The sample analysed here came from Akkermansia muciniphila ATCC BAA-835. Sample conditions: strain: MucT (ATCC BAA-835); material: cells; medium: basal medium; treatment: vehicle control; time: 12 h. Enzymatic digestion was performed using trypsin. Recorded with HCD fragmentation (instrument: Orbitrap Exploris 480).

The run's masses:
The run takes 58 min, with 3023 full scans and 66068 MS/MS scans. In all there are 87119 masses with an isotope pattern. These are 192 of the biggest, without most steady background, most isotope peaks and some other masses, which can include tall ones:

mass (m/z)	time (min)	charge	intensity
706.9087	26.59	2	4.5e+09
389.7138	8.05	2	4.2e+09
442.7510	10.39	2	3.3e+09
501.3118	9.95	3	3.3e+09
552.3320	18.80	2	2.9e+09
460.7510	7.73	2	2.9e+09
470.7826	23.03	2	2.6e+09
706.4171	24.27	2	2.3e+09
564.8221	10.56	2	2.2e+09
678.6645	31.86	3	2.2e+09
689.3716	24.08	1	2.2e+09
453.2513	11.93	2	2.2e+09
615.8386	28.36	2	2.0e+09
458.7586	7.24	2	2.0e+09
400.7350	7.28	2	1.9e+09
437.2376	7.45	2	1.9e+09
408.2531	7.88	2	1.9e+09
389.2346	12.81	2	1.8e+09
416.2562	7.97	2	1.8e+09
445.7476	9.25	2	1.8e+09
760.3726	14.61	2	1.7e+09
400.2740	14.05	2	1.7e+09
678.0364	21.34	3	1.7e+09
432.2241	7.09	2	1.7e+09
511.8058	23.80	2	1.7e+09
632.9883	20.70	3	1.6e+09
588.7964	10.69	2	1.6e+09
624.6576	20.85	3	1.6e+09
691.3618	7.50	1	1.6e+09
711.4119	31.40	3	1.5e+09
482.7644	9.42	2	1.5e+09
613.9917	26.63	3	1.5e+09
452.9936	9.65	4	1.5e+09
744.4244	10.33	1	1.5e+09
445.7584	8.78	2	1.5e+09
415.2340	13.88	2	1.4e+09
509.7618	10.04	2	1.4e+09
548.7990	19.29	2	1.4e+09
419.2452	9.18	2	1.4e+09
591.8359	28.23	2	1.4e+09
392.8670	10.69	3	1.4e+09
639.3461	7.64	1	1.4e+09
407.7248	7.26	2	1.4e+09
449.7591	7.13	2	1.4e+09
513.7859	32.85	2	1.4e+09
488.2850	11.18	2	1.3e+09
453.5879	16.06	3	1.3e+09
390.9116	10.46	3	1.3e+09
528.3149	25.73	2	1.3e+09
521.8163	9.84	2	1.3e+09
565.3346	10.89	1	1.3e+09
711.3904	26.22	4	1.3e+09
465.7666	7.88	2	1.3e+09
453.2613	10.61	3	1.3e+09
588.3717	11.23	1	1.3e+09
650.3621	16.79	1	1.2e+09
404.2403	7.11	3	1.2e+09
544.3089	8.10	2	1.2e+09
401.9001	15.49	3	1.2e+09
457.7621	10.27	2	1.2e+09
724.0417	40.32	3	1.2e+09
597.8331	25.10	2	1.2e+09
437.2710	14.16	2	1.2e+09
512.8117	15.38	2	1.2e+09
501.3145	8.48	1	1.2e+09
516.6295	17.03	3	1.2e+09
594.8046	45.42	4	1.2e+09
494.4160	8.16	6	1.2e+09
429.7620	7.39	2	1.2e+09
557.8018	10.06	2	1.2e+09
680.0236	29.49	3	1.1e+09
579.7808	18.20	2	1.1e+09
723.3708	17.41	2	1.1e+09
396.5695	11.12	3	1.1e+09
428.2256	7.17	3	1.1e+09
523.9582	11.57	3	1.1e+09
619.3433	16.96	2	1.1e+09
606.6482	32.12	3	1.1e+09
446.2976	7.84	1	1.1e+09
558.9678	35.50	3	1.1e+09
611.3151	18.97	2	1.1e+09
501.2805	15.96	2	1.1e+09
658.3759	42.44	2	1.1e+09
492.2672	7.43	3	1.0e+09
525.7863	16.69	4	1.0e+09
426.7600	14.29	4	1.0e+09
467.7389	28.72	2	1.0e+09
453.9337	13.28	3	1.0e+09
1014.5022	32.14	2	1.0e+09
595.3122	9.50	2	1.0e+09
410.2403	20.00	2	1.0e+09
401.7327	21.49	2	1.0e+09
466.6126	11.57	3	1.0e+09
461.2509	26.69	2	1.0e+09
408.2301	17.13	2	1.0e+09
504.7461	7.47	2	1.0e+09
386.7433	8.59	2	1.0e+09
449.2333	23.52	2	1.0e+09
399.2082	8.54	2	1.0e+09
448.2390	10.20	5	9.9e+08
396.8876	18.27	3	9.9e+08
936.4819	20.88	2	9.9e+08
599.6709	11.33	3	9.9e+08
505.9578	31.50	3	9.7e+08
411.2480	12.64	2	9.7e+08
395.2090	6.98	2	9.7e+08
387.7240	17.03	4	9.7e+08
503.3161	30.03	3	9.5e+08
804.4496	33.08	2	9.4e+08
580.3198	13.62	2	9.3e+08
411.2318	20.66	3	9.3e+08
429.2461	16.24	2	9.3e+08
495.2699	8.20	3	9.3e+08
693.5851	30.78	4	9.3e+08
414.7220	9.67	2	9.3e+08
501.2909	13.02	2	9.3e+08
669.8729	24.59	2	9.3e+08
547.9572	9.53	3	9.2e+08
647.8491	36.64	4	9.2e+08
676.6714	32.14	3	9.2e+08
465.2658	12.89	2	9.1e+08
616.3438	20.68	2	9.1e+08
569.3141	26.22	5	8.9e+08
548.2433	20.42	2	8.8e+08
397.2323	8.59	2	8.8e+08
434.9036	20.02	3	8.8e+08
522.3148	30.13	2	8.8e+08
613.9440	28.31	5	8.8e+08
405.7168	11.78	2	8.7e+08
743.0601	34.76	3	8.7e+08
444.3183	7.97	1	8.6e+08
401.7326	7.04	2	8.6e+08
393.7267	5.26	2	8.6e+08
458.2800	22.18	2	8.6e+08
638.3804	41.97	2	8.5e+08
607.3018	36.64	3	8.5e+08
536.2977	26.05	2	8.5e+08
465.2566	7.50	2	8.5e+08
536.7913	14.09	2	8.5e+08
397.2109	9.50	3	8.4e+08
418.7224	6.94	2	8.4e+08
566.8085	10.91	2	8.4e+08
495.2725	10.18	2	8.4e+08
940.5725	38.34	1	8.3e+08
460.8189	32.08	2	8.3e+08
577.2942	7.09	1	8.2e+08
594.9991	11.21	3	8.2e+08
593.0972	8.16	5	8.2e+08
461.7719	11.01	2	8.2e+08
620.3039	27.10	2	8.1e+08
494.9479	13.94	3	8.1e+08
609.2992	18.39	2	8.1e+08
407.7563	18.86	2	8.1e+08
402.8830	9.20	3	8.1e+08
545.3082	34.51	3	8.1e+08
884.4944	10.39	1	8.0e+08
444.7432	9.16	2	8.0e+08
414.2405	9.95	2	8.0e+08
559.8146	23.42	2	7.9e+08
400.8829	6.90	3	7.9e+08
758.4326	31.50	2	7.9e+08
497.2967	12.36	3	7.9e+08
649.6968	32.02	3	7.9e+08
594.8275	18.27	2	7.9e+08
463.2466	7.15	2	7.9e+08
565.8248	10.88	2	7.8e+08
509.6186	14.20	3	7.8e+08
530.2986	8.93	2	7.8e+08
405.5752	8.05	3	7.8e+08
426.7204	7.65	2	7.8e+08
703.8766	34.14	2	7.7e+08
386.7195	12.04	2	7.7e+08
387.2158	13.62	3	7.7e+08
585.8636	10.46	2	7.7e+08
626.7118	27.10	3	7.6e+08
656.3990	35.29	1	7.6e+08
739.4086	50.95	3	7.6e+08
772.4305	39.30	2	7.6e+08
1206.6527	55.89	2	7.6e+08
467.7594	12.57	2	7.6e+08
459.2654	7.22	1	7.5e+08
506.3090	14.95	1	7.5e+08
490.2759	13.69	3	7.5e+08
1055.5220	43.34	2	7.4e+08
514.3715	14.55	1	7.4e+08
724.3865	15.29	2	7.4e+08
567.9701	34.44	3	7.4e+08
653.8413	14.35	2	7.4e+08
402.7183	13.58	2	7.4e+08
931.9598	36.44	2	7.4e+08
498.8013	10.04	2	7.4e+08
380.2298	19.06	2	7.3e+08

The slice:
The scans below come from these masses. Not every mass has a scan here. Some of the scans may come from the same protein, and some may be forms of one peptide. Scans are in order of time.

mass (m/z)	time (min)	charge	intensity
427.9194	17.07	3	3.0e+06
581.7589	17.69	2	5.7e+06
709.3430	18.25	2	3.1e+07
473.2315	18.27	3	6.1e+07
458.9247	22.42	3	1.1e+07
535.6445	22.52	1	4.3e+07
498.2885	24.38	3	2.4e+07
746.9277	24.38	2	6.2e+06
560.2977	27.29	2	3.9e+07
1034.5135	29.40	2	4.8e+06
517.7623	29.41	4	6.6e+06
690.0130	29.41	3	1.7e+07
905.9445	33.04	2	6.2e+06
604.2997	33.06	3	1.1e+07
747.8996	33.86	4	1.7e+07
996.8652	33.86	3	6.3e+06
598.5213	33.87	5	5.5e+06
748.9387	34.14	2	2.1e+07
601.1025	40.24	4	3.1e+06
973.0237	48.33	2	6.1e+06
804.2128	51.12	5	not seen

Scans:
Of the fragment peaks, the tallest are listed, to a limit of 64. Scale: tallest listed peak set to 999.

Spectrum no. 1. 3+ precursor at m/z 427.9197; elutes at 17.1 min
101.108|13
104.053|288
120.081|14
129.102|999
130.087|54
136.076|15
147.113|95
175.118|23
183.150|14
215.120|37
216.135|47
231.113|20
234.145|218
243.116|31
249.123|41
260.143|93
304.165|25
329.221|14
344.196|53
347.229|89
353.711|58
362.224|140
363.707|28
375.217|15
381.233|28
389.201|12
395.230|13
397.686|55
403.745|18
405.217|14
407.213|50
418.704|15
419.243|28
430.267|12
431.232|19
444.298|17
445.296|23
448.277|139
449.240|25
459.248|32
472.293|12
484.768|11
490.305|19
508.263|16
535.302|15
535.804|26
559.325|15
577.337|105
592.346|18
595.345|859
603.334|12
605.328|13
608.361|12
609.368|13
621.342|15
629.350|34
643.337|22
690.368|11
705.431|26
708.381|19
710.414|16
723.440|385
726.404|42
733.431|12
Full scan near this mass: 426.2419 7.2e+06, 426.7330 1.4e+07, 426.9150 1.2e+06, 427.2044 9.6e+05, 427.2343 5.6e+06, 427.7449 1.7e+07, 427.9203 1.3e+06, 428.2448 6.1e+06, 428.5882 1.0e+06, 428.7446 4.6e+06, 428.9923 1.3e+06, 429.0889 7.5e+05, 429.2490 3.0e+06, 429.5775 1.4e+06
Interpretation: KIAAATPGIFHR
ID confidence: good, 90%
From: Adenosylhomocysteinase (ahcY, B2UR10)
Peak labels:
101.108|13 [a1]
104.053|288 [unassigned]
120.081|14 [F immonium]
129.102|999 [unassigned]
130.087|54 [unassigned]
136.076|15 [unassigned]
147.113|95 [unassigned]
175.118|23 [y1]
183.150|14 [unassigned]
215.120|37 [unassigned]
216.135|47 [unassigned]
231.113|20 [unassigned]
234.145|218 [unassigned]
243.116|31 [unassigned]
249.123|41 [unassigned]
260.143|93 [unassigned]
304.165|25 [unassigned]
329.221|14 [unassigned]
344.196|53 [unassigned]
347.229|89 [unassigned]
353.711|58 [unassigned]
362.224|140 [unassigned]
363.707|28 [y6²⁺]
375.217|15 [unassigned]
381.233|28 [unassigned]
389.201|12 [unassigned]
395.230|13 [unassigned]
397.686|55 [unassigned]
403.745|18 [b9-NH3²⁺]
405.217|14 [y7-H2O²⁺]
407.213|50 [unassigned]
418.704|15 [unassigned]
419.243|28 [unassigned]
430.267|12 [unassigned]
431.232|19 [unassigned]
444.298|17 [unassigned]
445.296|23 [unassigned]
448.277|139 [unassigned]
449.240|25 [unassigned]
459.248|32 [y3]
472.293|12 [unassigned]
484.768|11 [unassigned]
490.305|19 [unassigned]
508.263|16 [unassigned]
535.302|15 [unassigned]
535.804|26 [unassigned]
559.325|15 [unassigned]
577.337|105 [y11²⁺]
592.346|18 [unassigned]
595.345|859 [unassigned]
603.334|12 [unassigned]
605.328|13 [unassigned]
608.361|12 [unassigned]
609.368|13 [unassigned]
621.342|15 [unassigned]
629.350|34 [y5]
643.337|22 [unassigned]
690.368|11 [unassigned]
705.431|26 [unassigned]
708.381|19 [unassigned]
710.414|16 [b8]
723.440|385 [unassigned]
726.404|42 [y6]
733.431|12 [unassigned]

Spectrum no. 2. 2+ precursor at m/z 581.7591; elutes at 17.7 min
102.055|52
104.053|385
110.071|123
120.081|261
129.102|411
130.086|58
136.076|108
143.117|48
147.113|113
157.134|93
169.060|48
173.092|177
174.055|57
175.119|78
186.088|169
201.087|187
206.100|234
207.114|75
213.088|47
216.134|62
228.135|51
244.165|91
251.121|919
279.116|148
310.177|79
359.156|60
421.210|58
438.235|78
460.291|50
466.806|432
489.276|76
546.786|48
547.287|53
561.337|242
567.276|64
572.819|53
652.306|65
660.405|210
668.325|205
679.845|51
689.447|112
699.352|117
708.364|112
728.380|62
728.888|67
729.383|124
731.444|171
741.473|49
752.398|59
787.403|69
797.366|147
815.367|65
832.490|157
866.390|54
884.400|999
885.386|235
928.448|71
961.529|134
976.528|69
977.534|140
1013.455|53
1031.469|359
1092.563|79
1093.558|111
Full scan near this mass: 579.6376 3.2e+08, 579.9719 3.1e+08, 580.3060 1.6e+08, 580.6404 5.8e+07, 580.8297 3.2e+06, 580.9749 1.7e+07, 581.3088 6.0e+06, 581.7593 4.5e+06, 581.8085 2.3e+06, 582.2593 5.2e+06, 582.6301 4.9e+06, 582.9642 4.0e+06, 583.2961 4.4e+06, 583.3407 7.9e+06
Interpretation: MFSETEQYK
ID confidence: firm, 99%
From: Adenosylhomocysteinase (ahcY, B2UR10)
Peak labels:
102.055|52 [E immonium]
104.053|385 [M immonium]
110.071|123 [unassigned]
120.081|261 [F immonium]
129.102|411 [y1-H2O]
130.086|58 [y1-NH3]
136.076|108 [Y immonium]
143.117|48 [unassigned]
147.113|113 [y1]
157.134|93 [unassigned]
169.060|48 [unassigned]
173.092|177 [unassigned]
174.055|57 [unassigned]
175.119|78 [unassigned]
186.088|169 [unassigned]
201.087|187 [unassigned]
206.100|234 [unassigned]
207.114|75 [unassigned]
213.088|47 [unassigned]
216.134|62 [unassigned]
228.135|51 [unassigned]
244.165|91 [unassigned]
251.121|919 [a2]
279.116|148 [b2]
310.177|79 [y2]
359.156|60 [int. TEQ]
421.210|58 [y3-NH3]
438.235|78 [y3]
460.291|50 [unassigned]
466.806|432 [unassigned]
489.276|76 [unassigned]
546.786|48 [unassigned]
547.287|53 [unassigned]
561.337|242 [unassigned]
567.276|64 [y4]
572.819|53 [unassigned]
652.306|65 [unassigned]
660.405|210 [unassigned]
668.325|205 [y5]
679.845|51 [unassigned]
689.447|112 [unassigned]
699.352|117 [unassigned]
708.364|112 [unassigned]
728.380|62 [unassigned]
728.888|67 [unassigned]
729.383|124 [unassigned]
731.444|171 [unassigned]
741.473|49 [unassigned]
752.398|59 [unassigned]
787.403|69 [unassigned]
797.366|147 [y6]
815.367|65 [unassigned]
832.490|157 [unassigned]
866.390|54 [y7-H2O]
884.400|999 [y7]
885.386|235 [unassigned]
928.448|71 [unassigned]
961.529|134 [unassigned]
976.528|69 [unassigned]
977.534|140 [unassigned]
1013.455|53 [y8-H2O]
1031.469|359 [y8]
1092.563|79 [unassigned]
1093.558|111 [unassigned]

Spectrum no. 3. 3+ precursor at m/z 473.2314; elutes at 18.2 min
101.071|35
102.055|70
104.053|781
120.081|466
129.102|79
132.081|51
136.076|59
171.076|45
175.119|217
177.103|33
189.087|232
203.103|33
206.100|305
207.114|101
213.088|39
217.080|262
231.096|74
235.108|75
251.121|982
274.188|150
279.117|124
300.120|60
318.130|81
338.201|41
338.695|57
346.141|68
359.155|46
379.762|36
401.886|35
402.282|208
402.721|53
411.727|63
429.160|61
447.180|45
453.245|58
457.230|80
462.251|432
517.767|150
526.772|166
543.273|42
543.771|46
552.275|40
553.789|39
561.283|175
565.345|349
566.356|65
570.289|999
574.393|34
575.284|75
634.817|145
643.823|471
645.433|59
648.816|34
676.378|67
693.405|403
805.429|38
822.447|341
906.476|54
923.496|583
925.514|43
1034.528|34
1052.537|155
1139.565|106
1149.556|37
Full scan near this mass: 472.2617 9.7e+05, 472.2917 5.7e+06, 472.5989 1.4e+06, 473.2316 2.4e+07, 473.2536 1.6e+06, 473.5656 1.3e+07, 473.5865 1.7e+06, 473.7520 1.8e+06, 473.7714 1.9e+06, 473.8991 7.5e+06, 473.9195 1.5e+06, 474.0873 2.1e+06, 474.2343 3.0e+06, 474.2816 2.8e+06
Compared with scan 2, this peptide measures about 255.17 Da heavier. Shared peaks include scan 2's b2. Moved by the same mass: scan 2's y1 to 402.282 (y3 here), y2 to 565.345 (y4 here), y3 to 693.405 (y5 here), y4 to 822.447 (y6 here), y5 to 923.496 (y7 here).
Interpretation: MFSETEQYKVR
ID confidence: firm, 99%
From: Adenosylhomocysteinase (ahcY, B2UR10)
Peak labels:
101.071|35 [Q immonium]
102.055|70 [E immonium]
104.053|781 [M immonium]
120.081|466 [F immonium]
129.102|79 [unassigned]
132.081|51 [unassigned]
136.076|59 [Y immonium]
171.076|45 [unassigned]
175.119|217 [y1]
177.103|33 [unassigned]
189.087|232 [int. SE-CO]
203.103|33 [int. ET-CO]
206.100|305 [unassigned]
207.114|101 [int. FS-CO]
213.088|39 [int. ET-H2O]
217.080|262 [int. SE]
231.096|74 [int. ET]
235.108|75 [int. FS]
251.121|982 [a2]
274.188|150 [y2]
279.117|124 [b2]
300.120|60 [int. SET-H2O]
318.130|81 [int. SET]
338.201|41 [unassigned]
338.695|57 [y5-NH3²⁺]
346.141|68 [unassigned]
359.155|46 [int. TEQ]
379.762|36 [unassigned]
401.886|35 [unassigned]
402.282|208 [y3]
402.721|53 [y6-H2O²⁺]
411.727|63 [y6²⁺]
429.160|61 [unassigned]
447.180|45 [unassigned]
453.245|58 [y7-H2O²⁺]
457.230|80 [unassigned]
462.251|432 [y7²⁺]
517.767|150 [y8-H2O²⁺]
526.772|166 [y8²⁺]
543.273|42 [unassigned]
543.771|46 [unassigned]
552.275|40 [unassigned]
553.789|39 [unassigned]
561.283|175 [y9-H2O²⁺]
565.345|349 [y4]
566.356|65 [unassigned]
570.289|999 [y9²⁺]
574.393|34 [unassigned]
575.284|75 [unassigned]
634.817|145 [y10-H2O²⁺]
643.823|471 [y10²⁺]
645.433|59 [unassigned]
648.816|34 [unassigned]
676.378|67 [y5-NH3]
693.405|403 [y5]
805.429|38 [unassigned]
822.447|341 [y6]
906.476|54 [y7-NH3]
923.496|583 [y7]
925.514|43 [unassigned]
1034.528|34 [y8-H2O]
1052.537|155 [y8]
1139.565|106 [y9]
1149.556|37 [unassigned]

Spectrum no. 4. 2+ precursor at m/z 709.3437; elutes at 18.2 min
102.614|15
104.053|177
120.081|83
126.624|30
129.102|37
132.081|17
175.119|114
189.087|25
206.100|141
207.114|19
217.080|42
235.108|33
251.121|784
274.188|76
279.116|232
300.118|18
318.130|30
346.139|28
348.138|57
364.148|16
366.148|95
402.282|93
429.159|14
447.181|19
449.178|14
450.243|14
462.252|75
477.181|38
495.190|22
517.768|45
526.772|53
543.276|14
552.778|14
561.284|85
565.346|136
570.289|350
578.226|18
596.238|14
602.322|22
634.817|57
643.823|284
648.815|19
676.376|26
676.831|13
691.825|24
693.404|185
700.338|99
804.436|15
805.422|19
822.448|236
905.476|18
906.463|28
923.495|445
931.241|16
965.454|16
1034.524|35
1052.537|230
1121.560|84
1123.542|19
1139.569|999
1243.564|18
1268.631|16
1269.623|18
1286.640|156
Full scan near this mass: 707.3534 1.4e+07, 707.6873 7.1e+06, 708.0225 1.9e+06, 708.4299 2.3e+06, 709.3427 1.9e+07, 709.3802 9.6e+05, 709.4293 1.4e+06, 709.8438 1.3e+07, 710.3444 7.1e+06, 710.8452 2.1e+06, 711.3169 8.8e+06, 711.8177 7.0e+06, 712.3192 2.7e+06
Same neutral mass as scan 3, in a different charge state and at about the same time. The peaks in common include scan 3's y6, y7, y7²⁺, y8, y8²⁺, y9, y9²⁺ and y10²⁺.
Interpretation: MFSETEQYKVR
ID confidence: firm, 99%
From: Adenosylhomocysteinase (ahcY, B2UR10)
Peak labels:
102.614|15 [unassigned]
104.053|177 [M immonium]
120.081|83 [F immonium]
126.624|30 [unassigned]
129.102|37 [unassigned]
132.081|17 [unassigned]
175.119|114 [y1]
189.087|25 [unassigned]
206.100|141 [unassigned]
207.114|19 [int. FS-CO]
217.080|42 [unassigned]
235.108|33 [int. FS]
251.121|784 [a2]
274.188|76 [y2]
279.116|232 [b2]
300.118|18 [int. SET-H2O]
318.130|30 [int. SET]
346.139|28 [int. FSE-H2O]
348.138|57 [b3-H2O]
364.148|16 [int. FSE]
366.148|95 [b3]
402.282|93 [y3]
429.159|14 [unassigned]
447.181|19 [unassigned]
449.178|14 [unassigned]
450.243|14 [unassigned]
462.252|75 [y7²⁺]
477.181|38 [b4-H2O]
495.190|22 [b4]
517.768|45 [y8-H2O²⁺]
526.772|53 [y8²⁺]
543.276|14 [unassigned]
552.778|14 [unassigned]
561.284|85 [y9-H2O²⁺]
565.346|136 [y4]
570.289|350 [y9²⁺]
578.226|18 [b5-H2O]
596.238|14 [b5]
602.322|22 [unassigned]
634.817|57 [y10-H2O²⁺]
643.823|284 [y10²⁺]
648.815|19 [unassigned]
676.376|26 [y5-NH3]
676.831|13 [unassigned]
691.825|24 [unassigned]
693.404|185 [y5]
700.338|99 [p-H2O²⁺]
804.436|15 [y6-H2O]
805.422|19 [y6-NH3]
822.448|236 [y6]
905.476|18 [y7-H2O]
906.463|28 [y7-NH3]
923.495|445 [y7]
931.241|16 [unassigned]
965.454|16 [unassigned]
1034.524|35 [y8-H2O]
1052.537|230 [y8]
1121.560|84 [y9-H2O]
1123.542|19 [unassigned]
1139.569|999 [y9]
1243.564|18 [b10]
1268.631|16 [y10-H2O]
1269.623|18 [y10-NH3]
1286.640|156 [y10]

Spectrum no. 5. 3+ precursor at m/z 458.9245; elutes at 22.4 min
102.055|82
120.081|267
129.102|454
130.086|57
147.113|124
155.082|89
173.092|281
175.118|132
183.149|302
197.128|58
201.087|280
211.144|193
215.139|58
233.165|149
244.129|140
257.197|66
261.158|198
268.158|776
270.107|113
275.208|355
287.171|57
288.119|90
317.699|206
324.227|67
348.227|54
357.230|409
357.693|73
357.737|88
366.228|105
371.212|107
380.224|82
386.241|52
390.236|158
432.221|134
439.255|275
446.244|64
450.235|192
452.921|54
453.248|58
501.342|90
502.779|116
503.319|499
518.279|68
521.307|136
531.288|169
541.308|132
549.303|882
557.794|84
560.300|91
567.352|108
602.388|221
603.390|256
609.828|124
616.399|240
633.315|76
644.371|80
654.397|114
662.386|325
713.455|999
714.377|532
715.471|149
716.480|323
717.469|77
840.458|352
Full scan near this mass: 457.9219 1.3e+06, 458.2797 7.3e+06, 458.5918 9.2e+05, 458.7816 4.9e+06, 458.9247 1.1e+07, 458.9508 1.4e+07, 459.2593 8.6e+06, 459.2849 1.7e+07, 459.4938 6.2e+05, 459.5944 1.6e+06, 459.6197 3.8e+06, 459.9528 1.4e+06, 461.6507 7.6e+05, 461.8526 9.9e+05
Interpretation: VRDIGLADFGRR
ID confidence: firm, 99%
From: Adenosylhomocysteinase (ahcY, B2UR10)
Peak labels:
102.055|82 [unassigned]
120.081|267 [b2-NH3²⁺]
129.102|454 [unassigned]
130.086|57 [unassigned]
147.113|124 [unassigned]
155.082|89 [unassigned]
173.092|281 [unassigned]
175.118|132 [y1]
183.149|302 [unassigned]
197.128|58 [unassigned]
201.087|280 [unassigned]
211.144|193 [unassigned]
215.139|58 [unassigned]
233.165|149 [unassigned]
244.129|140 [unassigned]
257.197|66 [unassigned]
261.158|198 [unassigned]
268.158|776 [y4²⁺]
270.107|113 [unassigned]
275.208|355 [unassigned]
287.171|57 [unassigned]
288.119|90 [unassigned]
317.699|206 [unassigned]
324.227|67 [unassigned]
348.227|54 [unassigned]
357.230|409 [unassigned]
357.693|73 [unassigned]
357.737|88 [unassigned]
366.228|105 [unassigned]
371.212|107 [y3-NH3]
380.224|82 [unassigned]
386.241|52 [unassigned]
390.236|158 [unassigned]
432.221|134 [unassigned]
439.255|275 [unassigned]
446.244|64 [y8²⁺]
450.235|192 [unassigned]
452.921|54 [p-H2O³⁺]
453.248|58 [p-NH3³⁺]
501.342|90 [unassigned]
502.779|116 [y9²⁺]
503.319|499 [unassigned]
518.279|68 [y4-NH3]
521.307|136 [unassigned]
531.288|169 [unassigned]
541.308|132 [b5]
549.303|882 [unassigned]
557.794|84 [unassigned]
560.300|91 [y10²⁺]
567.352|108 [unassigned]
602.388|221 [unassigned]
603.390|256 [unassigned]
609.828|124 [unassigned]
616.399|240 [unassigned]
633.315|76 [y5-NH3]
644.371|80 [unassigned]
654.397|114 [b6]
662.386|325 [unassigned]
713.455|999 [unassigned]
714.377|532 [unassigned]
715.471|149 [unassigned]
716.480|323 [unassigned]
717.469|77 [unassigned]
840.458|352 [b8]
Further peaks fit a co-eluting peptide: GTKYVIPIIDKK/3 at m/z 458.95, with y1 147.113, y2 275.208, b3 287.171, y3 390.236, b4 450.235, y4 503.319, b5 549.303, y5 616.399, b6 662.386, y6 713.455

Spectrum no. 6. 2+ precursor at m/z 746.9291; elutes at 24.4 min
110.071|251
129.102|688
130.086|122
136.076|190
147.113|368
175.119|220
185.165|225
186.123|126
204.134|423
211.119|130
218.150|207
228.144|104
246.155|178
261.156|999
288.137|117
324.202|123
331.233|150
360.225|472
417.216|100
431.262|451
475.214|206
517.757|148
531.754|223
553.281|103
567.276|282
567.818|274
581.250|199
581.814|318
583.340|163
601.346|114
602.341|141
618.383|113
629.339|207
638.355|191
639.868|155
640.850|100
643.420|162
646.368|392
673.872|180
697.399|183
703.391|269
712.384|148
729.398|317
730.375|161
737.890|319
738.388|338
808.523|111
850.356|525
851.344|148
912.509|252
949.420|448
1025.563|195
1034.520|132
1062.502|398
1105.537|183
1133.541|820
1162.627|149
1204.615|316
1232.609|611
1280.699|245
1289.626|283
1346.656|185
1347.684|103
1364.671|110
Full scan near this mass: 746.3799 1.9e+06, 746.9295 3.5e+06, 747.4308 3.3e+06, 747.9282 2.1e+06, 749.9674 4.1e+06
Interpretation: VLDEEVARLHLAK
ID confidence: firm, 99%
From: Adenosylhomocysteinase (ahcY, B2UR10)
Peak labels:
110.071|251 [H immonium]
129.102|688 [y1-H2O]
130.086|122 [y1-NH3]
136.076|190 [unassigned]
147.113|368 [y1]
175.119|220 [unassigned]
185.165|225 [a2]
186.123|126 [unassigned]
204.134|423 [unassigned]
211.119|130 [unassigned]
218.150|207 [y2]
228.144|104 [unassigned]
246.155|178 [unassigned]
261.156|999 [unassigned]
288.137|117 [unassigned]
324.202|123 [unassigned]
331.233|150 [y3]
360.225|472 [unassigned]
417.216|100 [unassigned]
431.262|451 [unassigned]
475.214|206 [unassigned]
517.757|148 [unassigned]
531.754|223 [unassigned]
553.281|103 [unassigned]
567.276|282 [unassigned]
567.818|274 [unassigned]
581.250|199 [unassigned]
581.814|318 [b10²⁺]
583.340|163 [y10²⁺]
601.346|114 [unassigned]
602.341|141 [unassigned]
618.383|113 [unassigned]
629.339|207 [unassigned]
638.355|191 [b11²⁺]
639.868|155 [unassigned]
640.850|100 [y11²⁺]
643.420|162 [unassigned]
646.368|392 [unassigned]
673.872|180 [b12²⁺]
697.399|183 [y12²⁺]
703.391|269 [unassigned]
712.384|148 [unassigned]
729.398|317 [unassigned]
730.375|161 [unassigned]
737.890|319 [unassigned]
738.388|338 [unassigned]
808.523|111 [y7]
850.356|525 [unassigned]
851.344|148 [unassigned]
912.509|252 [unassigned]
949.420|448 [unassigned]
1025.563|195 [b9]
1034.520|132 [unassigned]
1062.502|398 [unassigned]
1105.537|183 [unassigned]
1133.541|820 [unassigned]
1162.627|149 [b10]
1204.615|316 [unassigned]
1232.609|611 [unassigned]
1280.699|245 [y11]
1289.626|283 [unassigned]
1346.656|185 [unassigned]
1347.684|103 [unassigned]
1364.671|110 [unassigned]

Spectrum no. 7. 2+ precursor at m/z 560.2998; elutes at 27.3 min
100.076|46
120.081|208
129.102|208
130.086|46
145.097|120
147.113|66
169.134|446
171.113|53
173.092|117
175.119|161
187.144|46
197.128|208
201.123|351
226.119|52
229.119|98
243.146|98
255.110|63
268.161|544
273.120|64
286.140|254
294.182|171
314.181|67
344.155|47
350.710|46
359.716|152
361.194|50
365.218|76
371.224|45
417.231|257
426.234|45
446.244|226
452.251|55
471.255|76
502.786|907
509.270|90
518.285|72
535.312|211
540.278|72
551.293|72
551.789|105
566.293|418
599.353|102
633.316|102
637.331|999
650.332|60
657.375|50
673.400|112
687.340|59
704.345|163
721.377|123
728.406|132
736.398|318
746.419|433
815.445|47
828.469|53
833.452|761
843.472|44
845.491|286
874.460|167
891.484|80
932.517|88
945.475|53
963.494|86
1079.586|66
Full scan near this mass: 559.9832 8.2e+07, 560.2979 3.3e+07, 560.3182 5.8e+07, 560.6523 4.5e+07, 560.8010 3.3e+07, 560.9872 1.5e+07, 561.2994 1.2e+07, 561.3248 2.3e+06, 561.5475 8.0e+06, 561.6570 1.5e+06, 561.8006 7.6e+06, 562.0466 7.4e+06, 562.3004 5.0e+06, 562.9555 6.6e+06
Compared with scan 5, this peptide measures about 255.17 Da lighter. Shared peaks include scan 5's y1, y8²⁺ and y9²⁺. Moved by the same mass: scan 5's b5 to 286.140 (b3 here).
Interpretation: DIGLADFGRR
ID confidence: firm, 99%
From: Adenosylhomocysteinase (ahcY, B2UR10)
Peak labels:
100.076|46 [unassigned]
120.081|208 [F immonium]
129.102|208 [unassigned]
130.086|46 [unassigned]
145.097|120 [unassigned]
147.113|66 [unassigned]
169.134|446 [unassigned]
171.113|53 [unassigned]
173.092|117 [unassigned]
175.119|161 [y1]
187.144|46 [unassigned]
197.128|208 [unassigned]
201.123|351 [a2]
226.119|52 [unassigned]
229.119|98 [b2]
243.146|98 [unassigned]
255.110|63 [unassigned]
268.161|544 [unassigned]
273.120|64 [unassigned]
286.140|254 [b3]
294.182|171 [unassigned]
314.181|67 [unassigned]
344.155|47 [unassigned]
350.710|46 [unassigned]
359.716|152 [unassigned]
361.194|50 [y6²⁺]
365.218|76 [unassigned]
371.224|45 [unassigned]
417.231|257 [unassigned]
426.234|45 [unassigned]
446.244|226 [y8²⁺]
452.251|55 [b5-H2O]
471.255|76 [unassigned]
502.786|907 [y9²⁺]
509.270|90 [unassigned]
518.285|72 [y4-NH3]
535.312|211 [y4]
540.278|72 [unassigned]
551.293|72 [p-H2O²⁺]
551.789|105 [p-NH3²⁺]
566.293|418 [unassigned]
599.353|102 [unassigned]
633.316|102 [y5-NH3]
637.331|999 [unassigned]
650.332|60 [y5]
657.375|50 [unassigned]
673.400|112 [unassigned]
687.340|59 [unassigned]
704.345|163 [y6-NH3]
721.377|123 [y6]
728.406|132 [unassigned]
736.398|318 [unassigned]
746.419|433 [unassigned]
815.445|47 [unassigned]
828.469|53 [unassigned]
833.452|761 [unassigned]
843.472|44 [unassigned]
845.491|286 [unassigned]
874.460|167 [y8-NH3]
891.484|80 [y8]
932.517|88 [unassigned]
945.475|53 [b9]
963.494|86 [unassigned]
1079.586|66 [unassigned]
Further peaks fit a co-eluting peptide: ATIANKFVPVAGGSAFK/3 at m/z 559.98, with y1 147.113, b2 173.092, y2 294.182, y3 365.218, b5 471.255, y5 509.270, y6 566.293, b6 599.353, y7 637.331, y8 736.398, b7 746.419, y9 833.452, b8 845.491, y10 932.517, y11 1079.586

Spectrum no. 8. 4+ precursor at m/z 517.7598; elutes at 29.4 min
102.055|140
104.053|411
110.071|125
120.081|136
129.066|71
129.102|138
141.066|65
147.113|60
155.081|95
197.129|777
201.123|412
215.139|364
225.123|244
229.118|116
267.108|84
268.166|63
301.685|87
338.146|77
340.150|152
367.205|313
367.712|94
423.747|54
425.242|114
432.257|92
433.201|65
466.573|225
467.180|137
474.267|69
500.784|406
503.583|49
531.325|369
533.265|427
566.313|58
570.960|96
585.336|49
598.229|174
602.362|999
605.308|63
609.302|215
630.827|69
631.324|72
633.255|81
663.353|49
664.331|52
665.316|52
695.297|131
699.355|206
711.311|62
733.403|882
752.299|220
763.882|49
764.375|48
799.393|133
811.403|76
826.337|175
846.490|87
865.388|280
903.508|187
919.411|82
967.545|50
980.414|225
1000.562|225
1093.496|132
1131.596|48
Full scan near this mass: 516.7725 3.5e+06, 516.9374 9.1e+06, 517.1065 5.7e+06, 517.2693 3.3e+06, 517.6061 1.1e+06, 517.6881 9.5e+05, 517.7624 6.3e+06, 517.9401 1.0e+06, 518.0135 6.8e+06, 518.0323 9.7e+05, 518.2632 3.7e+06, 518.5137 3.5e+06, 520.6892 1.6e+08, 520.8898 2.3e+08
Interpretation: ELDIAEHEMPGLMAVREK
ID confidence: firm, 99%
From: Adenosylhomocysteinase (ahcY, B2UR10)
Peak labels:
102.055|140 [a1]
104.053|411 [M immonium]
110.071|125 [H immonium]
120.081|136 [unassigned]
129.066|71 [unassigned]
129.102|138 [y1-H2O]
141.066|65 [unassigned]
147.113|60 [y1]
155.081|95 [int. PG]
197.129|777 [unassigned]
201.123|412 [int. LD-CO]
215.139|364 [a2]
225.123|244 [b2-H2O]
229.118|116 [int. LD]
267.108|84 [int. EH]
268.166|63 [int. PGL]
301.685|87 [y5²⁺]
338.146|77 [int. AEH]
340.150|152 [b3-H2O]
367.205|313 [y6²⁺]
367.712|94 [unassigned]
423.747|54 [y7²⁺]
425.242|114 [unassigned]
432.257|92 [y3]
433.201|65 [unassigned]
466.573|225 [y12³⁺]
467.180|137 [unassigned]
474.267|69 [unassigned]
500.784|406 [y9²⁺]
503.583|49 [unassigned]
531.325|369 [y4]
533.265|427 [y14³⁺]
566.313|58 [unassigned]
570.960|96 [y15³⁺]
585.336|49 [y5-NH3]
598.229|174 [unassigned]
602.362|999 [y5]
605.308|63 [unassigned]
609.302|215 [y16³⁺]
630.827|69 [y11²⁺]
631.324|72 [y11²⁺ iso1]
633.255|81 [unassigned]
663.353|49 [unassigned]
664.331|52 [unassigned]
665.316|52 [unassigned]
695.297|131 [unassigned]
699.355|206 [y12²⁺]
711.311|62 [unassigned]
733.403|882 [y6]
752.299|220 [unassigned]
763.882|49 [y13²⁺]
764.375|48 [unassigned]
799.393|133 [y14²⁺]
811.403|76 [unassigned]
826.337|175 [unassigned]
846.490|87 [y7]
865.388|280 [unassigned]
903.508|187 [y8]
919.411|82 [b8-H2O]
967.545|50 [unassigned]
980.414|225 [unassigned]
1000.562|225 [y9]
1093.496|132 [unassigned]
1131.596|48 [y10]

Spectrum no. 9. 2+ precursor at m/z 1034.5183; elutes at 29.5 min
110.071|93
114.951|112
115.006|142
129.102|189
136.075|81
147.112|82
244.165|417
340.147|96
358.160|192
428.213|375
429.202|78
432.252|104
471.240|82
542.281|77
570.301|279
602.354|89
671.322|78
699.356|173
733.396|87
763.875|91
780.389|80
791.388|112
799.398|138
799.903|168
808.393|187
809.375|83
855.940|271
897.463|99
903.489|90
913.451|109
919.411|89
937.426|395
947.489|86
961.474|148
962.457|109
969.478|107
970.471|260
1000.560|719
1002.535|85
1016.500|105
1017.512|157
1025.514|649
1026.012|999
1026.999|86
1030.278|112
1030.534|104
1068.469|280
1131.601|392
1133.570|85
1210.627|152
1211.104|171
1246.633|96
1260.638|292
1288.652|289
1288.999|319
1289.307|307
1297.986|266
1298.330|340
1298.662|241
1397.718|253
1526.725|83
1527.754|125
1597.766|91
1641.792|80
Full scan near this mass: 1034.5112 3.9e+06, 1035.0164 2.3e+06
The same neutral mass as scan 8, at another charge and at about the same time. Shared peaks include that scan's y3, y5, y6, y9, y10, y12²⁺, y13²⁺ and y14²⁺.
Interpretation: ELDIAEHEMPGLMAVREK
ID confidence: firm, 99%
From: Adenosylhomocysteinase (ahcY, B2UR10)
Peak labels:
110.071|93 [H immonium]
114.951|112 [unassigned]
115.006|142 [unassigned]
129.102|189 [y1-H2O]
136.075|81 [unassigned]
147.112|82 [y1]
244.165|417 [unassigned]
340.147|96 [b3-H2O]
358.160|192 [b3]
428.213|375 [unassigned]
429.202|78 [unassigned]
432.252|104 [y3]
471.240|82 [b4]
542.281|77 [b5]
570.301|279 [unassigned]
602.354|89 [y5]
671.322|78 [b6]
699.356|173 [y12²⁺]
733.396|87 [y6]
763.875|91 [y13²⁺]
780.389|80 [a7]
791.388|112 [unassigned]
799.398|138 [y14²⁺]
799.903|168 [y14²⁺ iso1]
808.393|187 [b7]
809.375|83 [unassigned]
855.940|271 [y15²⁺]
897.463|99 [unassigned]
903.489|90 [unassigned]
913.451|109 [y16²⁺]
919.411|89 [b8-H2O]
937.426|395 [b8]
947.489|86 [unassigned]
961.474|148 [b17²⁺]
962.457|109 [unassigned]
969.478|107 [unassigned]
970.471|260 [unassigned]
1000.560|719 [y9]
1002.535|85 [unassigned]
1016.500|105 [unassigned]
1017.512|157 [unassigned]
1025.514|649 [p-H2O²⁺]
1026.012|999 [p-NH3²⁺]
1026.999|86 [unassigned]
1030.278|112 [unassigned]
1030.534|104 [unassigned]
1068.469|280 [b9]
1131.601|392 [y10]
1133.570|85 [unassigned]
1210.627|152 [unassigned]
1211.104|171 [unassigned]
1246.633|96 [unassigned]
1260.638|292 [y11]
1288.652|289 [unassigned]
1288.999|319 [unassigned]
1289.307|307 [unassigned]
1297.986|266 [unassigned]
1298.330|340 [unassigned]
1298.662|241 [unassigned]
1397.718|253 [y12]
1526.725|83 [y13]
1527.754|125 [unassigned]
1597.766|91 [y14]
1641.792|80 [unassigned]

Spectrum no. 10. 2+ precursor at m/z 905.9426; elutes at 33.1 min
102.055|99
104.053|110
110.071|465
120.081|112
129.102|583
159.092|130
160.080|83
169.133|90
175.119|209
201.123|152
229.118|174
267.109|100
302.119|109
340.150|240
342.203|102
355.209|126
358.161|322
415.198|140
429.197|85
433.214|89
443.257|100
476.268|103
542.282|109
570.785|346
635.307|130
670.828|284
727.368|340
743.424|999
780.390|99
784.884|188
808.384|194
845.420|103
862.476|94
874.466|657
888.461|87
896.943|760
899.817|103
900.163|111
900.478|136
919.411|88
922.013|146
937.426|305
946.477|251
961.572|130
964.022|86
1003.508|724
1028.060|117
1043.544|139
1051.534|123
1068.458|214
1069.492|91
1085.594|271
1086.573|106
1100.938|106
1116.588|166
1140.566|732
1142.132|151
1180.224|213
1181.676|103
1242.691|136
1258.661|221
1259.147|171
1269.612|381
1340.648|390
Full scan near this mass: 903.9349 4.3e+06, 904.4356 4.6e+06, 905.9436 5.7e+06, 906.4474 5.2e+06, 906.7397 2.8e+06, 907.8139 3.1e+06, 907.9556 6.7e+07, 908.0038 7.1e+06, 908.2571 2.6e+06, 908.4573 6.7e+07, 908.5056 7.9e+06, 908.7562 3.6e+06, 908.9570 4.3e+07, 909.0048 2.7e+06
Against scan 8, this peptide measures about 257.14 Da lighter. Shifted by that mass, divided by the ion's charge: scan 8's y3 to 175.119 (y1 here), y6 to 476.268 (y4 here), y9 to 743.424 (y7 here), y10 to 874.466 (y8 here), y12²⁺ to 570.785 (y10²⁺ here).
Interpretation: ELDIAEHEMPGLMAVR
ID confidence: firm, 99%
From: Adenosylhomocysteinase (ahcY, B2UR10)
Peak labels:
102.055|99 [a1]
104.053|110 [M immonium]
110.071|465 [H immonium]
120.081|112 [unassigned]
129.102|583 [unassigned]
159.092|130 [unassigned]
160.080|83 [unassigned]
169.133|90 [unassigned]
175.119|209 [y1]
201.123|152 [int. LD-CO]
229.118|174 [int. LD]
267.109|100 [int. EH]
302.119|109 [unassigned]
340.150|240 [b3-H2O]
342.203|102 [int. LDI]
355.209|126 [unassigned]
358.161|322 [b3]
415.198|140 [unassigned]
429.197|85 [int. DIAE]
433.214|89 [unassigned]
443.257|100 [unassigned]
476.268|103 [y4]
542.282|109 [b5]
570.785|346 [y10²⁺]
635.307|130 [y11²⁺]
670.828|284 [y12²⁺]
727.368|340 [y13²⁺]
743.424|999 [y7]
780.390|99 [a7]
784.884|188 [y14²⁺]
808.384|194 [b7]
845.420|103 [unassigned]
862.476|94 [unassigned]
874.466|657 [y8]
888.461|87 [unassigned]
896.943|760 [p-H2O²⁺]
899.817|103 [unassigned]
900.163|111 [unassigned]
900.478|136 [unassigned]
919.411|88 [b8-H2O]
922.013|146 [unassigned]
937.426|305 [b8]
946.477|251 [unassigned]
961.572|130 [unassigned]
964.022|86 [unassigned]
1003.508|724 [y9]
1028.060|117 [unassigned]
1043.544|139 [unassigned]
1051.534|123 [unassigned]
1068.458|214 [b9]
1069.492|91 [unassigned]
1085.594|271 [unassigned]
1086.573|106 [unassigned]
1100.938|106 [unassigned]
1116.588|166 [unassigned]
1140.566|732 [y10]
1142.132|151 [unassigned]
1180.224|213 [unassigned]
1181.676|103 [unassigned]
1242.691|136 [unassigned]
1258.661|221 [unassigned]
1259.147|171 [unassigned]
1269.612|381 [y11]
1340.648|390 [y12]
Further peaks fit a co-eluting peptide: MTSLIDKNTRLVVQGITGSAGAFHAK/3 at m/z 905.83, with y3 355.209, b4 433.214, y10 946.477, y12 1116.588

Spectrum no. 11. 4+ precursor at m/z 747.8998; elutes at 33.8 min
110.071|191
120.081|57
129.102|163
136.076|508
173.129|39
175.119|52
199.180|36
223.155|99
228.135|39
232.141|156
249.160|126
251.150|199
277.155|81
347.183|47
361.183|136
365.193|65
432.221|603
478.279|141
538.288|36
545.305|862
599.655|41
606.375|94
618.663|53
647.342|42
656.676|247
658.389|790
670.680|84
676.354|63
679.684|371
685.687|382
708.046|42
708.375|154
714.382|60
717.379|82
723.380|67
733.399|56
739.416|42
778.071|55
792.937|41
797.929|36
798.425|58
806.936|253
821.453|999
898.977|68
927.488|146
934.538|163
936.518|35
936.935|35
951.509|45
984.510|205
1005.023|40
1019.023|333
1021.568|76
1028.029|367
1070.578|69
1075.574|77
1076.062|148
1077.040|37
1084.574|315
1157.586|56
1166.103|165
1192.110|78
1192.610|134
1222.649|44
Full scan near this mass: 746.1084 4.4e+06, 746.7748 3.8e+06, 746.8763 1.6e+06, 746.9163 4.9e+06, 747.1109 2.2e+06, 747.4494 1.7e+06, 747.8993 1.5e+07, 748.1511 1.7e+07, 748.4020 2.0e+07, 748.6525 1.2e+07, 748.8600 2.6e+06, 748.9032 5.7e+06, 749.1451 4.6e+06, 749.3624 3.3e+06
Interpretation: HLNIKPQVDRYTFPSGNSLYLLAEGR
ID confidence: firm, 99%
From: Adenosylhomocysteinase (ahcY, B2UR10)
Peak labels:
110.071|191 [H immonium]
120.081|57 [F immonium]
129.102|163 [unassigned]
136.076|508 [Y immonium]
173.129|39 [unassigned]
175.119|52 [y1]
199.180|36 [unassigned]
223.155|99 [a2]
228.135|39 [int. LN]
232.141|156 [y2]
249.160|126 [int. LY-CO]
251.150|199 [b2]
277.155|81 [int. LY]
347.183|47 [b3-H2O]
361.183|136 [y3]
365.193|65 [b3]
432.221|603 [y4]
478.279|141 [b4]
538.288|36 [b13³⁺]
545.305|862 [y5]
599.655|41 [b15³⁺]
606.375|94 [b5]
618.663|53 [b16³⁺]
647.342|42 [unassigned]
656.676|247 [b17³⁺]
658.389|790 [y6]
670.680|84 [unassigned]
676.354|63 [unassigned]
679.684|371 [unassigned]
685.687|382 [b18³⁺]
708.046|42 [unassigned]
708.375|154 [unassigned]
714.382|60 [unassigned]
717.379|82 [unassigned]
723.380|67 [b19³⁺]
733.399|56 [b12²⁺]
739.416|42 [unassigned]
778.071|55 [unassigned]
792.937|41 [unassigned]
797.929|36 [b13-H2O²⁺]
798.425|58 [b13-NH3²⁺]
806.936|253 [b13²⁺]
821.453|999 [y7]
898.977|68 [b15²⁺]
927.488|146 [b16²⁺]
934.538|163 [y8]
936.518|35 [unassigned]
936.935|35 [unassigned]
951.509|45 [unassigned]
984.510|205 [b17²⁺]
1005.023|40 [unassigned]
1019.023|333 [b18-H2O²⁺]
1021.568|76 [y9]
1028.029|367 [b18²⁺]
1070.578|69 [unassigned]
1075.574|77 [unassigned]
1076.062|148 [b19-NH3²⁺]
1077.040|37 [unassigned]
1084.574|315 [b19²⁺]
1157.586|56 [b20-NH3²⁺]
1166.103|165 [b20²⁺]
1192.110|78 [y21²⁺]
1192.610|134 [y21²⁺ iso1]
1222.649|44 [b21²⁺]

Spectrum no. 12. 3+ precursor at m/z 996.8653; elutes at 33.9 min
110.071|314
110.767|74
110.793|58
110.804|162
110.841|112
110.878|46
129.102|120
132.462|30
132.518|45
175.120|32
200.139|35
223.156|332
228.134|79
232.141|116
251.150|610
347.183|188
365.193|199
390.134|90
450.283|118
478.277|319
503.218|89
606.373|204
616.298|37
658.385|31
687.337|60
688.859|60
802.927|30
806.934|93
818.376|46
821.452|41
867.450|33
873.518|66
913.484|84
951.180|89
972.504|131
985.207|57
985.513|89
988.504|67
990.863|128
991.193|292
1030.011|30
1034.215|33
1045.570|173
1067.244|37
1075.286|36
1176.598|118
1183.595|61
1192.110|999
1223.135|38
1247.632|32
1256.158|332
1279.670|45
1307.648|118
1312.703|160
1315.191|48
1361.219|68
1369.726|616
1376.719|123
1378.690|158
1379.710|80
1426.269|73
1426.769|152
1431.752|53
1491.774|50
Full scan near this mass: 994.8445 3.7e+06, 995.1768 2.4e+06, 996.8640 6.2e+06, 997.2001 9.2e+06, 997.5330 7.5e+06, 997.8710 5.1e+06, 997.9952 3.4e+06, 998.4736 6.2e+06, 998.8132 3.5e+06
Same neutral mass as scan 11, at another charge and at about the same time. Recurring here: that scan's b4, b5, b13²⁺, y1, y2, y6, y7 and y21²⁺.
Interpretation: HLNIKPQVDRYTFPSGNSLYLLAEGR
ID confidence: firm, 99%
From: Adenosylhomocysteinase (ahcY, B2UR10)
Peak labels:
110.071|314 [H immonium]
110.767|74 [unassigned]
110.793|58 [unassigned]
110.804|162 [unassigned]
110.841|112 [unassigned]
110.878|46 [unassigned]
129.102|120 [unassigned]
132.462|30 [unassigned]
132.518|45 [unassigned]
175.120|32 [y1]
200.139|35 [int. LN-CO]
223.156|332 [a2]
228.134|79 [int. LN]
232.141|116 [y2]
251.150|610 [b2]
347.183|188 [b3-H2O]
365.193|199 [b3]
390.134|90 [unassigned]
450.283|118 [a4]
478.277|319 [b4]
503.218|89 [unassigned]
606.373|204 [b5]
616.298|37 [unassigned]
658.385|31 [y6]
687.337|60 [unassigned]
688.859|60 [y13²⁺]
802.927|30 [unassigned]
806.934|93 [b13²⁺]
818.376|46 [unassigned]
821.452|41 [y7]
867.450|33 [unassigned]
873.518|66 [unassigned]
913.484|84 [y24³⁺]
951.180|89 [y25³⁺]
972.504|131 [y17²⁺]
985.207|57 [unassigned]
985.513|89 [unassigned]
988.504|67 [unassigned]
990.863|128 [p-H2O³⁺]
991.193|292 [p-NH3³⁺]
1030.011|30 [y18²⁺]
1034.215|33 [unassigned]
1045.570|173 [b9]
1067.244|37 [unassigned]
1075.286|36 [unassigned]
1176.598|118 [unassigned]
1183.595|61 [y21-NH3²⁺]
1192.110|999 [y21²⁺]
1223.135|38 [unassigned]
1247.632|32 [y22-NH3²⁺]
1256.158|332 [y22²⁺]
1279.670|45 [y12]
1307.648|118 [unassigned]
1312.703|160 [y23²⁺]
1315.191|48 [unassigned]
1361.219|68 [y24-NH3²⁺]
1369.726|616 [y24²⁺]
1376.719|123 [y13]
1378.690|158 [unassigned]
1379.710|80 [unassigned]
1426.269|73 [y25²⁺]
1426.769|152 [y25²⁺ iso1]
1431.752|53 [unassigned]
1491.774|50 [unassigned]
Further peaks fit a co-eluting peptide: MEELLAMMGDGTQKAQLK/2 at m/z 997.49, with b3 390.134, b4 503.218, b5 616.298, b6 687.337, b7 818.376, y8 873.518, y11 1176.598, y12 1307.648, y13 1378.690, y14 1491.774

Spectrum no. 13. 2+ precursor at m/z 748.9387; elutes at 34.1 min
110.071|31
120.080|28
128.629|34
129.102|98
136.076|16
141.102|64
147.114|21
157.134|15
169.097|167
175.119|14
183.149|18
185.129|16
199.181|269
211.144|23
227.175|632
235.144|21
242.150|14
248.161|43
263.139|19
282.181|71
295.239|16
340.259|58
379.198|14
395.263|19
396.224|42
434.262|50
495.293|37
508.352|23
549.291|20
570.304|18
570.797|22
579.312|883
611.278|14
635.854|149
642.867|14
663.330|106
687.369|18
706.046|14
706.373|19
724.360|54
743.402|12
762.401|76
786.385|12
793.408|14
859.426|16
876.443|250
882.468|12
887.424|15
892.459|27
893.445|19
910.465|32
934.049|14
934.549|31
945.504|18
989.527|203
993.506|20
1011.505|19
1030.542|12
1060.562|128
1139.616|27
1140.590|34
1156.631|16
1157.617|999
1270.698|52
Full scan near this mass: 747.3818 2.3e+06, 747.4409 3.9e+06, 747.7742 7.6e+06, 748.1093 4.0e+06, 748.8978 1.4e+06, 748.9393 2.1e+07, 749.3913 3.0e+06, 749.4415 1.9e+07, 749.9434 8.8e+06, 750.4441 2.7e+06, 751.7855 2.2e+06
Interpretation: LLIPAINVNDSVTK
ID confidence: firm, 99%
From: Adenosylhomocysteinase (ahcY, B2UR10)
Peak labels:
110.071|31 [unassigned]
120.080|28 [unassigned]
128.629|34 [unassigned]
129.102|98 [y1-H2O]
136.076|16 [unassigned]
141.102|64 [int. PA-CO]
147.114|21 [y1]
157.134|15 [int. AI-CO]
169.097|167 [int. PA]
175.119|14 [unassigned]
183.149|18 [int. IP-CO]
185.129|16 [int. AI]
199.181|269 [a2]
211.144|23 [int. IP]
227.175|632 [b2]
235.144|21 [unassigned]
242.150|14 [unassigned]
248.161|43 [y2]
263.139|19 [unassigned]
282.181|71 [int. IPA]
295.239|16 [unassigned]
340.259|58 [b3]
379.198|14 [unassigned]
395.263|19 [int. LIPA]
396.224|42 [int. PAIN]
434.262|50 [y4]
495.293|37 [int. PAINV]
508.352|23 [b5]
549.291|20 [y5]
570.304|18 [y11-H2O²⁺]
570.797|22 [y11-NH3²⁺]
579.312|883 [y11²⁺]
611.278|14 [unassigned]
635.854|149 [y12²⁺]
642.867|14 [unassigned]
663.330|106 [y6]
687.369|18 [unassigned]
706.046|14 [unassigned]
706.373|19 [unassigned]
724.360|54 [unassigned]
743.402|12 [unassigned]
762.401|76 [y7]
786.385|12 [unassigned]
793.408|14 [unassigned]
859.426|16 [unassigned]
876.443|250 [y8]
882.468|12 [unassigned]
887.424|15 [unassigned]
892.459|27 [unassigned]
893.445|19 [unassigned]
910.465|32 [unassigned]
934.049|14 [unassigned]
934.549|31 [unassigned]
945.504|18 [unassigned]
989.527|203 [y9]
993.506|20 [unassigned]
1011.505|19 [unassigned]
1030.542|12 [unassigned]
1060.562|128 [y10]
1139.616|27 [y11-H2O]
1140.590|34 [y11-NH3]
1156.631|16 [unassigned]
1157.617|999 [y11]
1270.698|52 [y12]

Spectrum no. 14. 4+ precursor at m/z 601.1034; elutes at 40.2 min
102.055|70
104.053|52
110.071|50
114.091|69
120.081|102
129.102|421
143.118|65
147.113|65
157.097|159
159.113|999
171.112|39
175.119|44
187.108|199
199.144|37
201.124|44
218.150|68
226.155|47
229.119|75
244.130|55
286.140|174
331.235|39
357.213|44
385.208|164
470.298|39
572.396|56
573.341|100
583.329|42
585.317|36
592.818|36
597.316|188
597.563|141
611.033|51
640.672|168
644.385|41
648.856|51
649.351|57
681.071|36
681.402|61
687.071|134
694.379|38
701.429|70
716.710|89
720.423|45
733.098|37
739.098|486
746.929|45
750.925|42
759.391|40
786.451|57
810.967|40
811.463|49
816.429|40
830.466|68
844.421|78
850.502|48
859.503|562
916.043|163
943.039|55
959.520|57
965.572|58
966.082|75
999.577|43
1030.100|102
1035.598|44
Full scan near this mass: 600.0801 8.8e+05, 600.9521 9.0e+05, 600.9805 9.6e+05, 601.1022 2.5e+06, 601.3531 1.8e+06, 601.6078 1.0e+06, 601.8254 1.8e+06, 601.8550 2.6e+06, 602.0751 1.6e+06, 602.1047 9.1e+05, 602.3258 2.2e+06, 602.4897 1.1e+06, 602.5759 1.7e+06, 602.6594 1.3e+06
Against scan 6, the neutral mass is about 908.54 Da heavier. The peaks in common include scan 6's y1, y2 and y3.
Interpretation: SVGVEVLPKVLDEEVARLHLAK
ID confidence: firm, 99%
From: Adenosylhomocysteinase (ahcY, B2UR10)
Peak labels:
102.055|70 [E immonium]
104.053|52 [unassigned]
110.071|50 [H immonium]
114.091|69 [unassigned]
120.081|102 [unassigned]
129.102|421 [y1-H2O]
143.118|65 [int. VA-CO]
147.113|65 [y1]
157.097|159 [int. VG]
159.113|999 [a2]
171.112|39 [int. VA]
175.119|44 [unassigned]
187.108|199 [b2]
199.144|37 [unassigned]
201.124|44 [y2-NH3]
218.150|68 [y2]
226.155|47 [int. PK]
229.119|75 [int. VE]
244.130|55 [b3]
286.140|174 [int. GVE]
331.235|39 [y3]
357.213|44 [unassigned]
385.208|164 [int. VGVE]
470.298|39 [unassigned]
572.396|56 [unassigned]
573.341|100 [y15³⁺]
583.329|42 [unassigned]
585.317|36 [unassigned]
592.818|36 [unassigned]
597.316|188 [unassigned]
597.563|141 [unassigned]
611.033|51 [y16³⁺]
640.672|168 [unassigned]
644.385|41 [unassigned]
648.856|51 [unassigned]
649.351|57 [unassigned]
681.071|36 [unassigned]
681.402|61 [unassigned]
687.071|134 [y18³⁺]
694.379|38 [unassigned]
701.429|70 [unassigned]
716.710|89 [unassigned]
720.423|45 [unassigned]
733.098|37 [unassigned]
739.098|486 [y20³⁺]
746.929|45 [y13²⁺]
750.925|42 [unassigned]
759.391|40 [unassigned]
786.451|57 [unassigned]
810.967|40 [y14²⁺]
811.463|49 [y14²⁺ iso1]
816.429|40 [unassigned]
830.466|68 [unassigned]
844.421|78 [unassigned]
850.502|48 [y15-H2O²⁺]
859.503|562 [y15²⁺]
916.043|163 [y16²⁺]
943.039|55 [unassigned]
959.520|57 [unassigned]
965.572|58 [y17²⁺]
966.082|75 [y17²⁺ iso1]
999.577|43 [unassigned]
1030.100|102 [y18²⁺]
1035.598|44 [unassigned]

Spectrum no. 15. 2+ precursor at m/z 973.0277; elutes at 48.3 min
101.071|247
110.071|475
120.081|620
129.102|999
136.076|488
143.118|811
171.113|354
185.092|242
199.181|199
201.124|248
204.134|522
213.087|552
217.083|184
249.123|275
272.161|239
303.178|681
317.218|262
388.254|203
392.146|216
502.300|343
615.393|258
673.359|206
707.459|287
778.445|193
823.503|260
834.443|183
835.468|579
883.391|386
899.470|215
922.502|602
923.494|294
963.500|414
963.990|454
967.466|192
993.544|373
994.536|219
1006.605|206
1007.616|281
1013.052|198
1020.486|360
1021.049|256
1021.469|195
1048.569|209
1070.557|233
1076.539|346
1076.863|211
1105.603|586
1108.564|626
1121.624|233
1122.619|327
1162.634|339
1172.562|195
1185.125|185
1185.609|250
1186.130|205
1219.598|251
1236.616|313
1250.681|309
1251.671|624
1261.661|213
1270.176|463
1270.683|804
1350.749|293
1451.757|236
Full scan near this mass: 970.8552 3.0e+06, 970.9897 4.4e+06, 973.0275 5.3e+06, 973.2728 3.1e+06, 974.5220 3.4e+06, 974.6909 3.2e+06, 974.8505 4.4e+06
Interpretation: ESLVDGIK[+42.0106]RATDVMIAGK
ID confidence: speculative, 25%
Next best: QTRQTLQTVLAESGERK [speculative, 10%]
More than one peptide fits the precursor and some of the fragments.
From: a variant or close relative of Adenosylhomocysteinase (ahcY, B2UR10), if the peptide is right
Peak labels (best match):
101.071|247 [unassigned]
110.071|475 [unassigned]
120.081|620 [unassigned]
129.102|999 [y1-H2O]
136.076|488 [unassigned]
143.118|811 [K(ac) immonium]
171.113|354 [unassigned]
185.092|242 [unassigned]
199.181|199 [unassigned]
201.124|248 [unassigned]
204.134|522 [y2]
213.087|552 [unassigned]
217.083|184 [b2]
249.123|275 [unassigned]
272.161|239 [unassigned]
303.178|681 [unassigned]
317.218|262 [unassigned]
388.254|203 [y4]
392.146|216 [unassigned]
502.300|343 [unassigned]
615.393|258 [unassigned]
673.359|206 [unassigned]
707.459|287 [unassigned]
778.445|193 [unassigned]
823.503|260 [unassigned]
834.443|183 [y8]
835.468|579 [unassigned]
883.391|386 [unassigned]
899.470|215 [unassigned]
922.502|602 [unassigned]
923.494|294 [unassigned]
963.500|414 [unassigned]
963.990|454 [unassigned]
967.466|192 [unassigned]
993.544|373 [unassigned]
994.536|219 [unassigned]
1006.605|206 [unassigned]
1007.616|281 [unassigned]
1013.052|198 [unassigned]
1020.486|360 [unassigned]
1021.049|256 [unassigned]
1021.469|195 [unassigned]
1048.569|209 [unassigned]
1070.557|233 [unassigned]
1076.539|346 [unassigned]
1076.863|211 [unassigned]
1105.603|586 [unassigned]
1108.564|626 [unassigned]
1121.624|233 [unassigned]
1122.619|327 [unassigned]
1162.634|339 [unassigned]
1172.562|195 [unassigned]
1185.125|185 [unassigned]
1185.609|250 [unassigned]
1186.130|205 [unassigned]
1219.598|251 [unassigned]
1236.616|313 [unassigned]
1250.681|309 [unassigned]
1251.671|624 [unassigned]
1261.661|213 [unassigned]
1270.176|463 [unassigned]
1270.683|804 [unassigned]
1350.749|293 [unassigned]
1451.757|236 [unassigned]

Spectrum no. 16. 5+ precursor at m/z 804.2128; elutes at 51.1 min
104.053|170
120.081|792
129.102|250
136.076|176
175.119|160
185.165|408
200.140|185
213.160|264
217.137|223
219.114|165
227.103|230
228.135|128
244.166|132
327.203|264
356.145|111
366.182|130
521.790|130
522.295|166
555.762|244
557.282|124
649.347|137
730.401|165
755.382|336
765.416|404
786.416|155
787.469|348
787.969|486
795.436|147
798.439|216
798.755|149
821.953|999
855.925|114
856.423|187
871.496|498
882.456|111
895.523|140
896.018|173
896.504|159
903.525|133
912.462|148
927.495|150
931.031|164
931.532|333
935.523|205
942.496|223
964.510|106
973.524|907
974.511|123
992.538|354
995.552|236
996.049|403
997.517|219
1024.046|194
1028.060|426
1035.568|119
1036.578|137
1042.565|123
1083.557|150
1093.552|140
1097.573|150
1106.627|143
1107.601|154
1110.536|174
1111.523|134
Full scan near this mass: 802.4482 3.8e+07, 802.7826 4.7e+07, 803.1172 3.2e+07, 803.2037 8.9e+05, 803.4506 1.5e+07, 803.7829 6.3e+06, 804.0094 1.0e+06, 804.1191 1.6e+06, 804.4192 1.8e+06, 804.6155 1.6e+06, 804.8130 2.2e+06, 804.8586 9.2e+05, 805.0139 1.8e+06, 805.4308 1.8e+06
Interpretation: LVNLGCATGHPSFVMSNSFANQVLAQLELWNTRKDR
ID confidence: good, 90%
From: Adenosylhomocysteinase (ahcY, B2UR10)
Peak labels:
104.053|170 [M immonium]
120.081|792 [F immonium]
129.102|250 [unassigned]
136.076|176 [unassigned]
175.119|160 [y1]
185.165|408 [a2]
200.140|185 [unassigned]
213.160|264 [b2]
217.137|223 [unassigned]
219.114|165 [unassigned]
227.103|230 [unassigned]
228.135|128 [unassigned]
244.166|132 [unassigned]
327.203|264 [b3]
356.145|111 [unassigned]
366.182|130 [unassigned]
521.790|130 [unassigned]
522.295|166 [unassigned]
555.762|244 [unassigned]
557.282|124 [unassigned]
649.347|137 [unassigned]
730.401|165 [unassigned]
755.382|336 [b8-NH3]
765.416|404 [y12²⁺]
786.416|155 [unassigned]
787.469|348 [unassigned]
787.969|486 [unassigned]
795.436|147 [unassigned]
798.439|216 [unassigned]
798.755|149 [unassigned]
821.953|999 [y13²⁺]
855.925|114 [b17-H2O²⁺]
856.423|187 [b17-H2O²⁺ iso1]
871.496|498 [y14²⁺]
882.456|111 [unassigned]
895.523|140 [unassigned]
896.018|173 [unassigned]
896.504|159 [unassigned]
903.525|133 [unassigned]
912.462|148 [unassigned]
927.495|150 [unassigned]
931.031|164 [unassigned]
931.532|333 [unassigned]
935.523|205 [y15²⁺]
942.496|223 [unassigned]
964.510|106 [unassigned]
973.524|907 [unassigned]
974.511|123 [unassigned]
992.538|354 [y16²⁺]
995.552|236 [unassigned]
996.049|403 [unassigned]
997.517|219 [unassigned]
1024.046|194 [unassigned]
1028.060|426 [y17²⁺]
1035.568|119 [unassigned]
1036.578|137 [unassigned]
1042.565|123 [unassigned]
1083.557|150 [unassigned]
1093.552|140 [unassigned]
1097.573|150 [unassigned]
1106.627|143 [unassigned]
1107.601|154 [unassigned]
1110.536|174 [unassigned]
1111.523|134 [unassigned]

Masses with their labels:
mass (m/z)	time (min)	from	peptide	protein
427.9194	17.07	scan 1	KIAAATPGIFHR	ahcY
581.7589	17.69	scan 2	MFSETEQYK	ahcY
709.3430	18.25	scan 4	MFSETEQYKVR	ahcY
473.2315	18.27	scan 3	MFSETEQYKVR	ahcY
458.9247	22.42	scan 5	VRDIGLADFGRR	ahcY
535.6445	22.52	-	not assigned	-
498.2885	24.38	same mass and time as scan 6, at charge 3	VLDEEVARLHLAK	ahcY
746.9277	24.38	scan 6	VLDEEVARLHLAK	ahcY
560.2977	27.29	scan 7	DIGLADFGRR	ahcY
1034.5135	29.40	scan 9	ELDIAEHEMPGLMAVREK	ahcY
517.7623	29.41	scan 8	ELDIAEHEMPGLMAVREK	ahcY
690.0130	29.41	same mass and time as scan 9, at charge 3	ELDIAEHEMPGLMAVREK	ahcY
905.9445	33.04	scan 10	ELDIAEHEMPGLMAVR	ahcY
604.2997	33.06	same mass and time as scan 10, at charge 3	ELDIAEHEMPGLMAVR	ahcY
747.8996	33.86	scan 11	HLNIKPQVDRYTFPSGNSLYLLAEGR	ahcY
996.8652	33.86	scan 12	HLNIKPQVDRYTFPSGNSLYLLAEGR	ahcY
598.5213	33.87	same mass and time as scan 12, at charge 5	HLNIKPQVDRYTFPSGNSLYLLAEGR	ahcY
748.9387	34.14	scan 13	LLIPAINVNDSVTK	ahcY
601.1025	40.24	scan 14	SVGVEVLPKVLDEEVARLHLAK	ahcY
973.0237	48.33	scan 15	ESLVDGIK[+42.0106]RATDVMIAGK (only a guess)	a variant or close relative of ahcY, if the peptide is right
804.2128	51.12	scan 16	LVNLGCATGHPSFVMSNSFANQVLAQLELWNTRKDR	ahcY

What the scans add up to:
- Scans 1, 2, 3, 4, 5, 6, 7, 8, 9, 10, 11, 12, 13, 14 and 16: 12 peptides of Adenosylhomocysteinase (ahcY, B2UR10). These scans cover residues 1-39, 172-183, 211-224 and 357-440 of its 471 residues. Scan 15 may belong here too.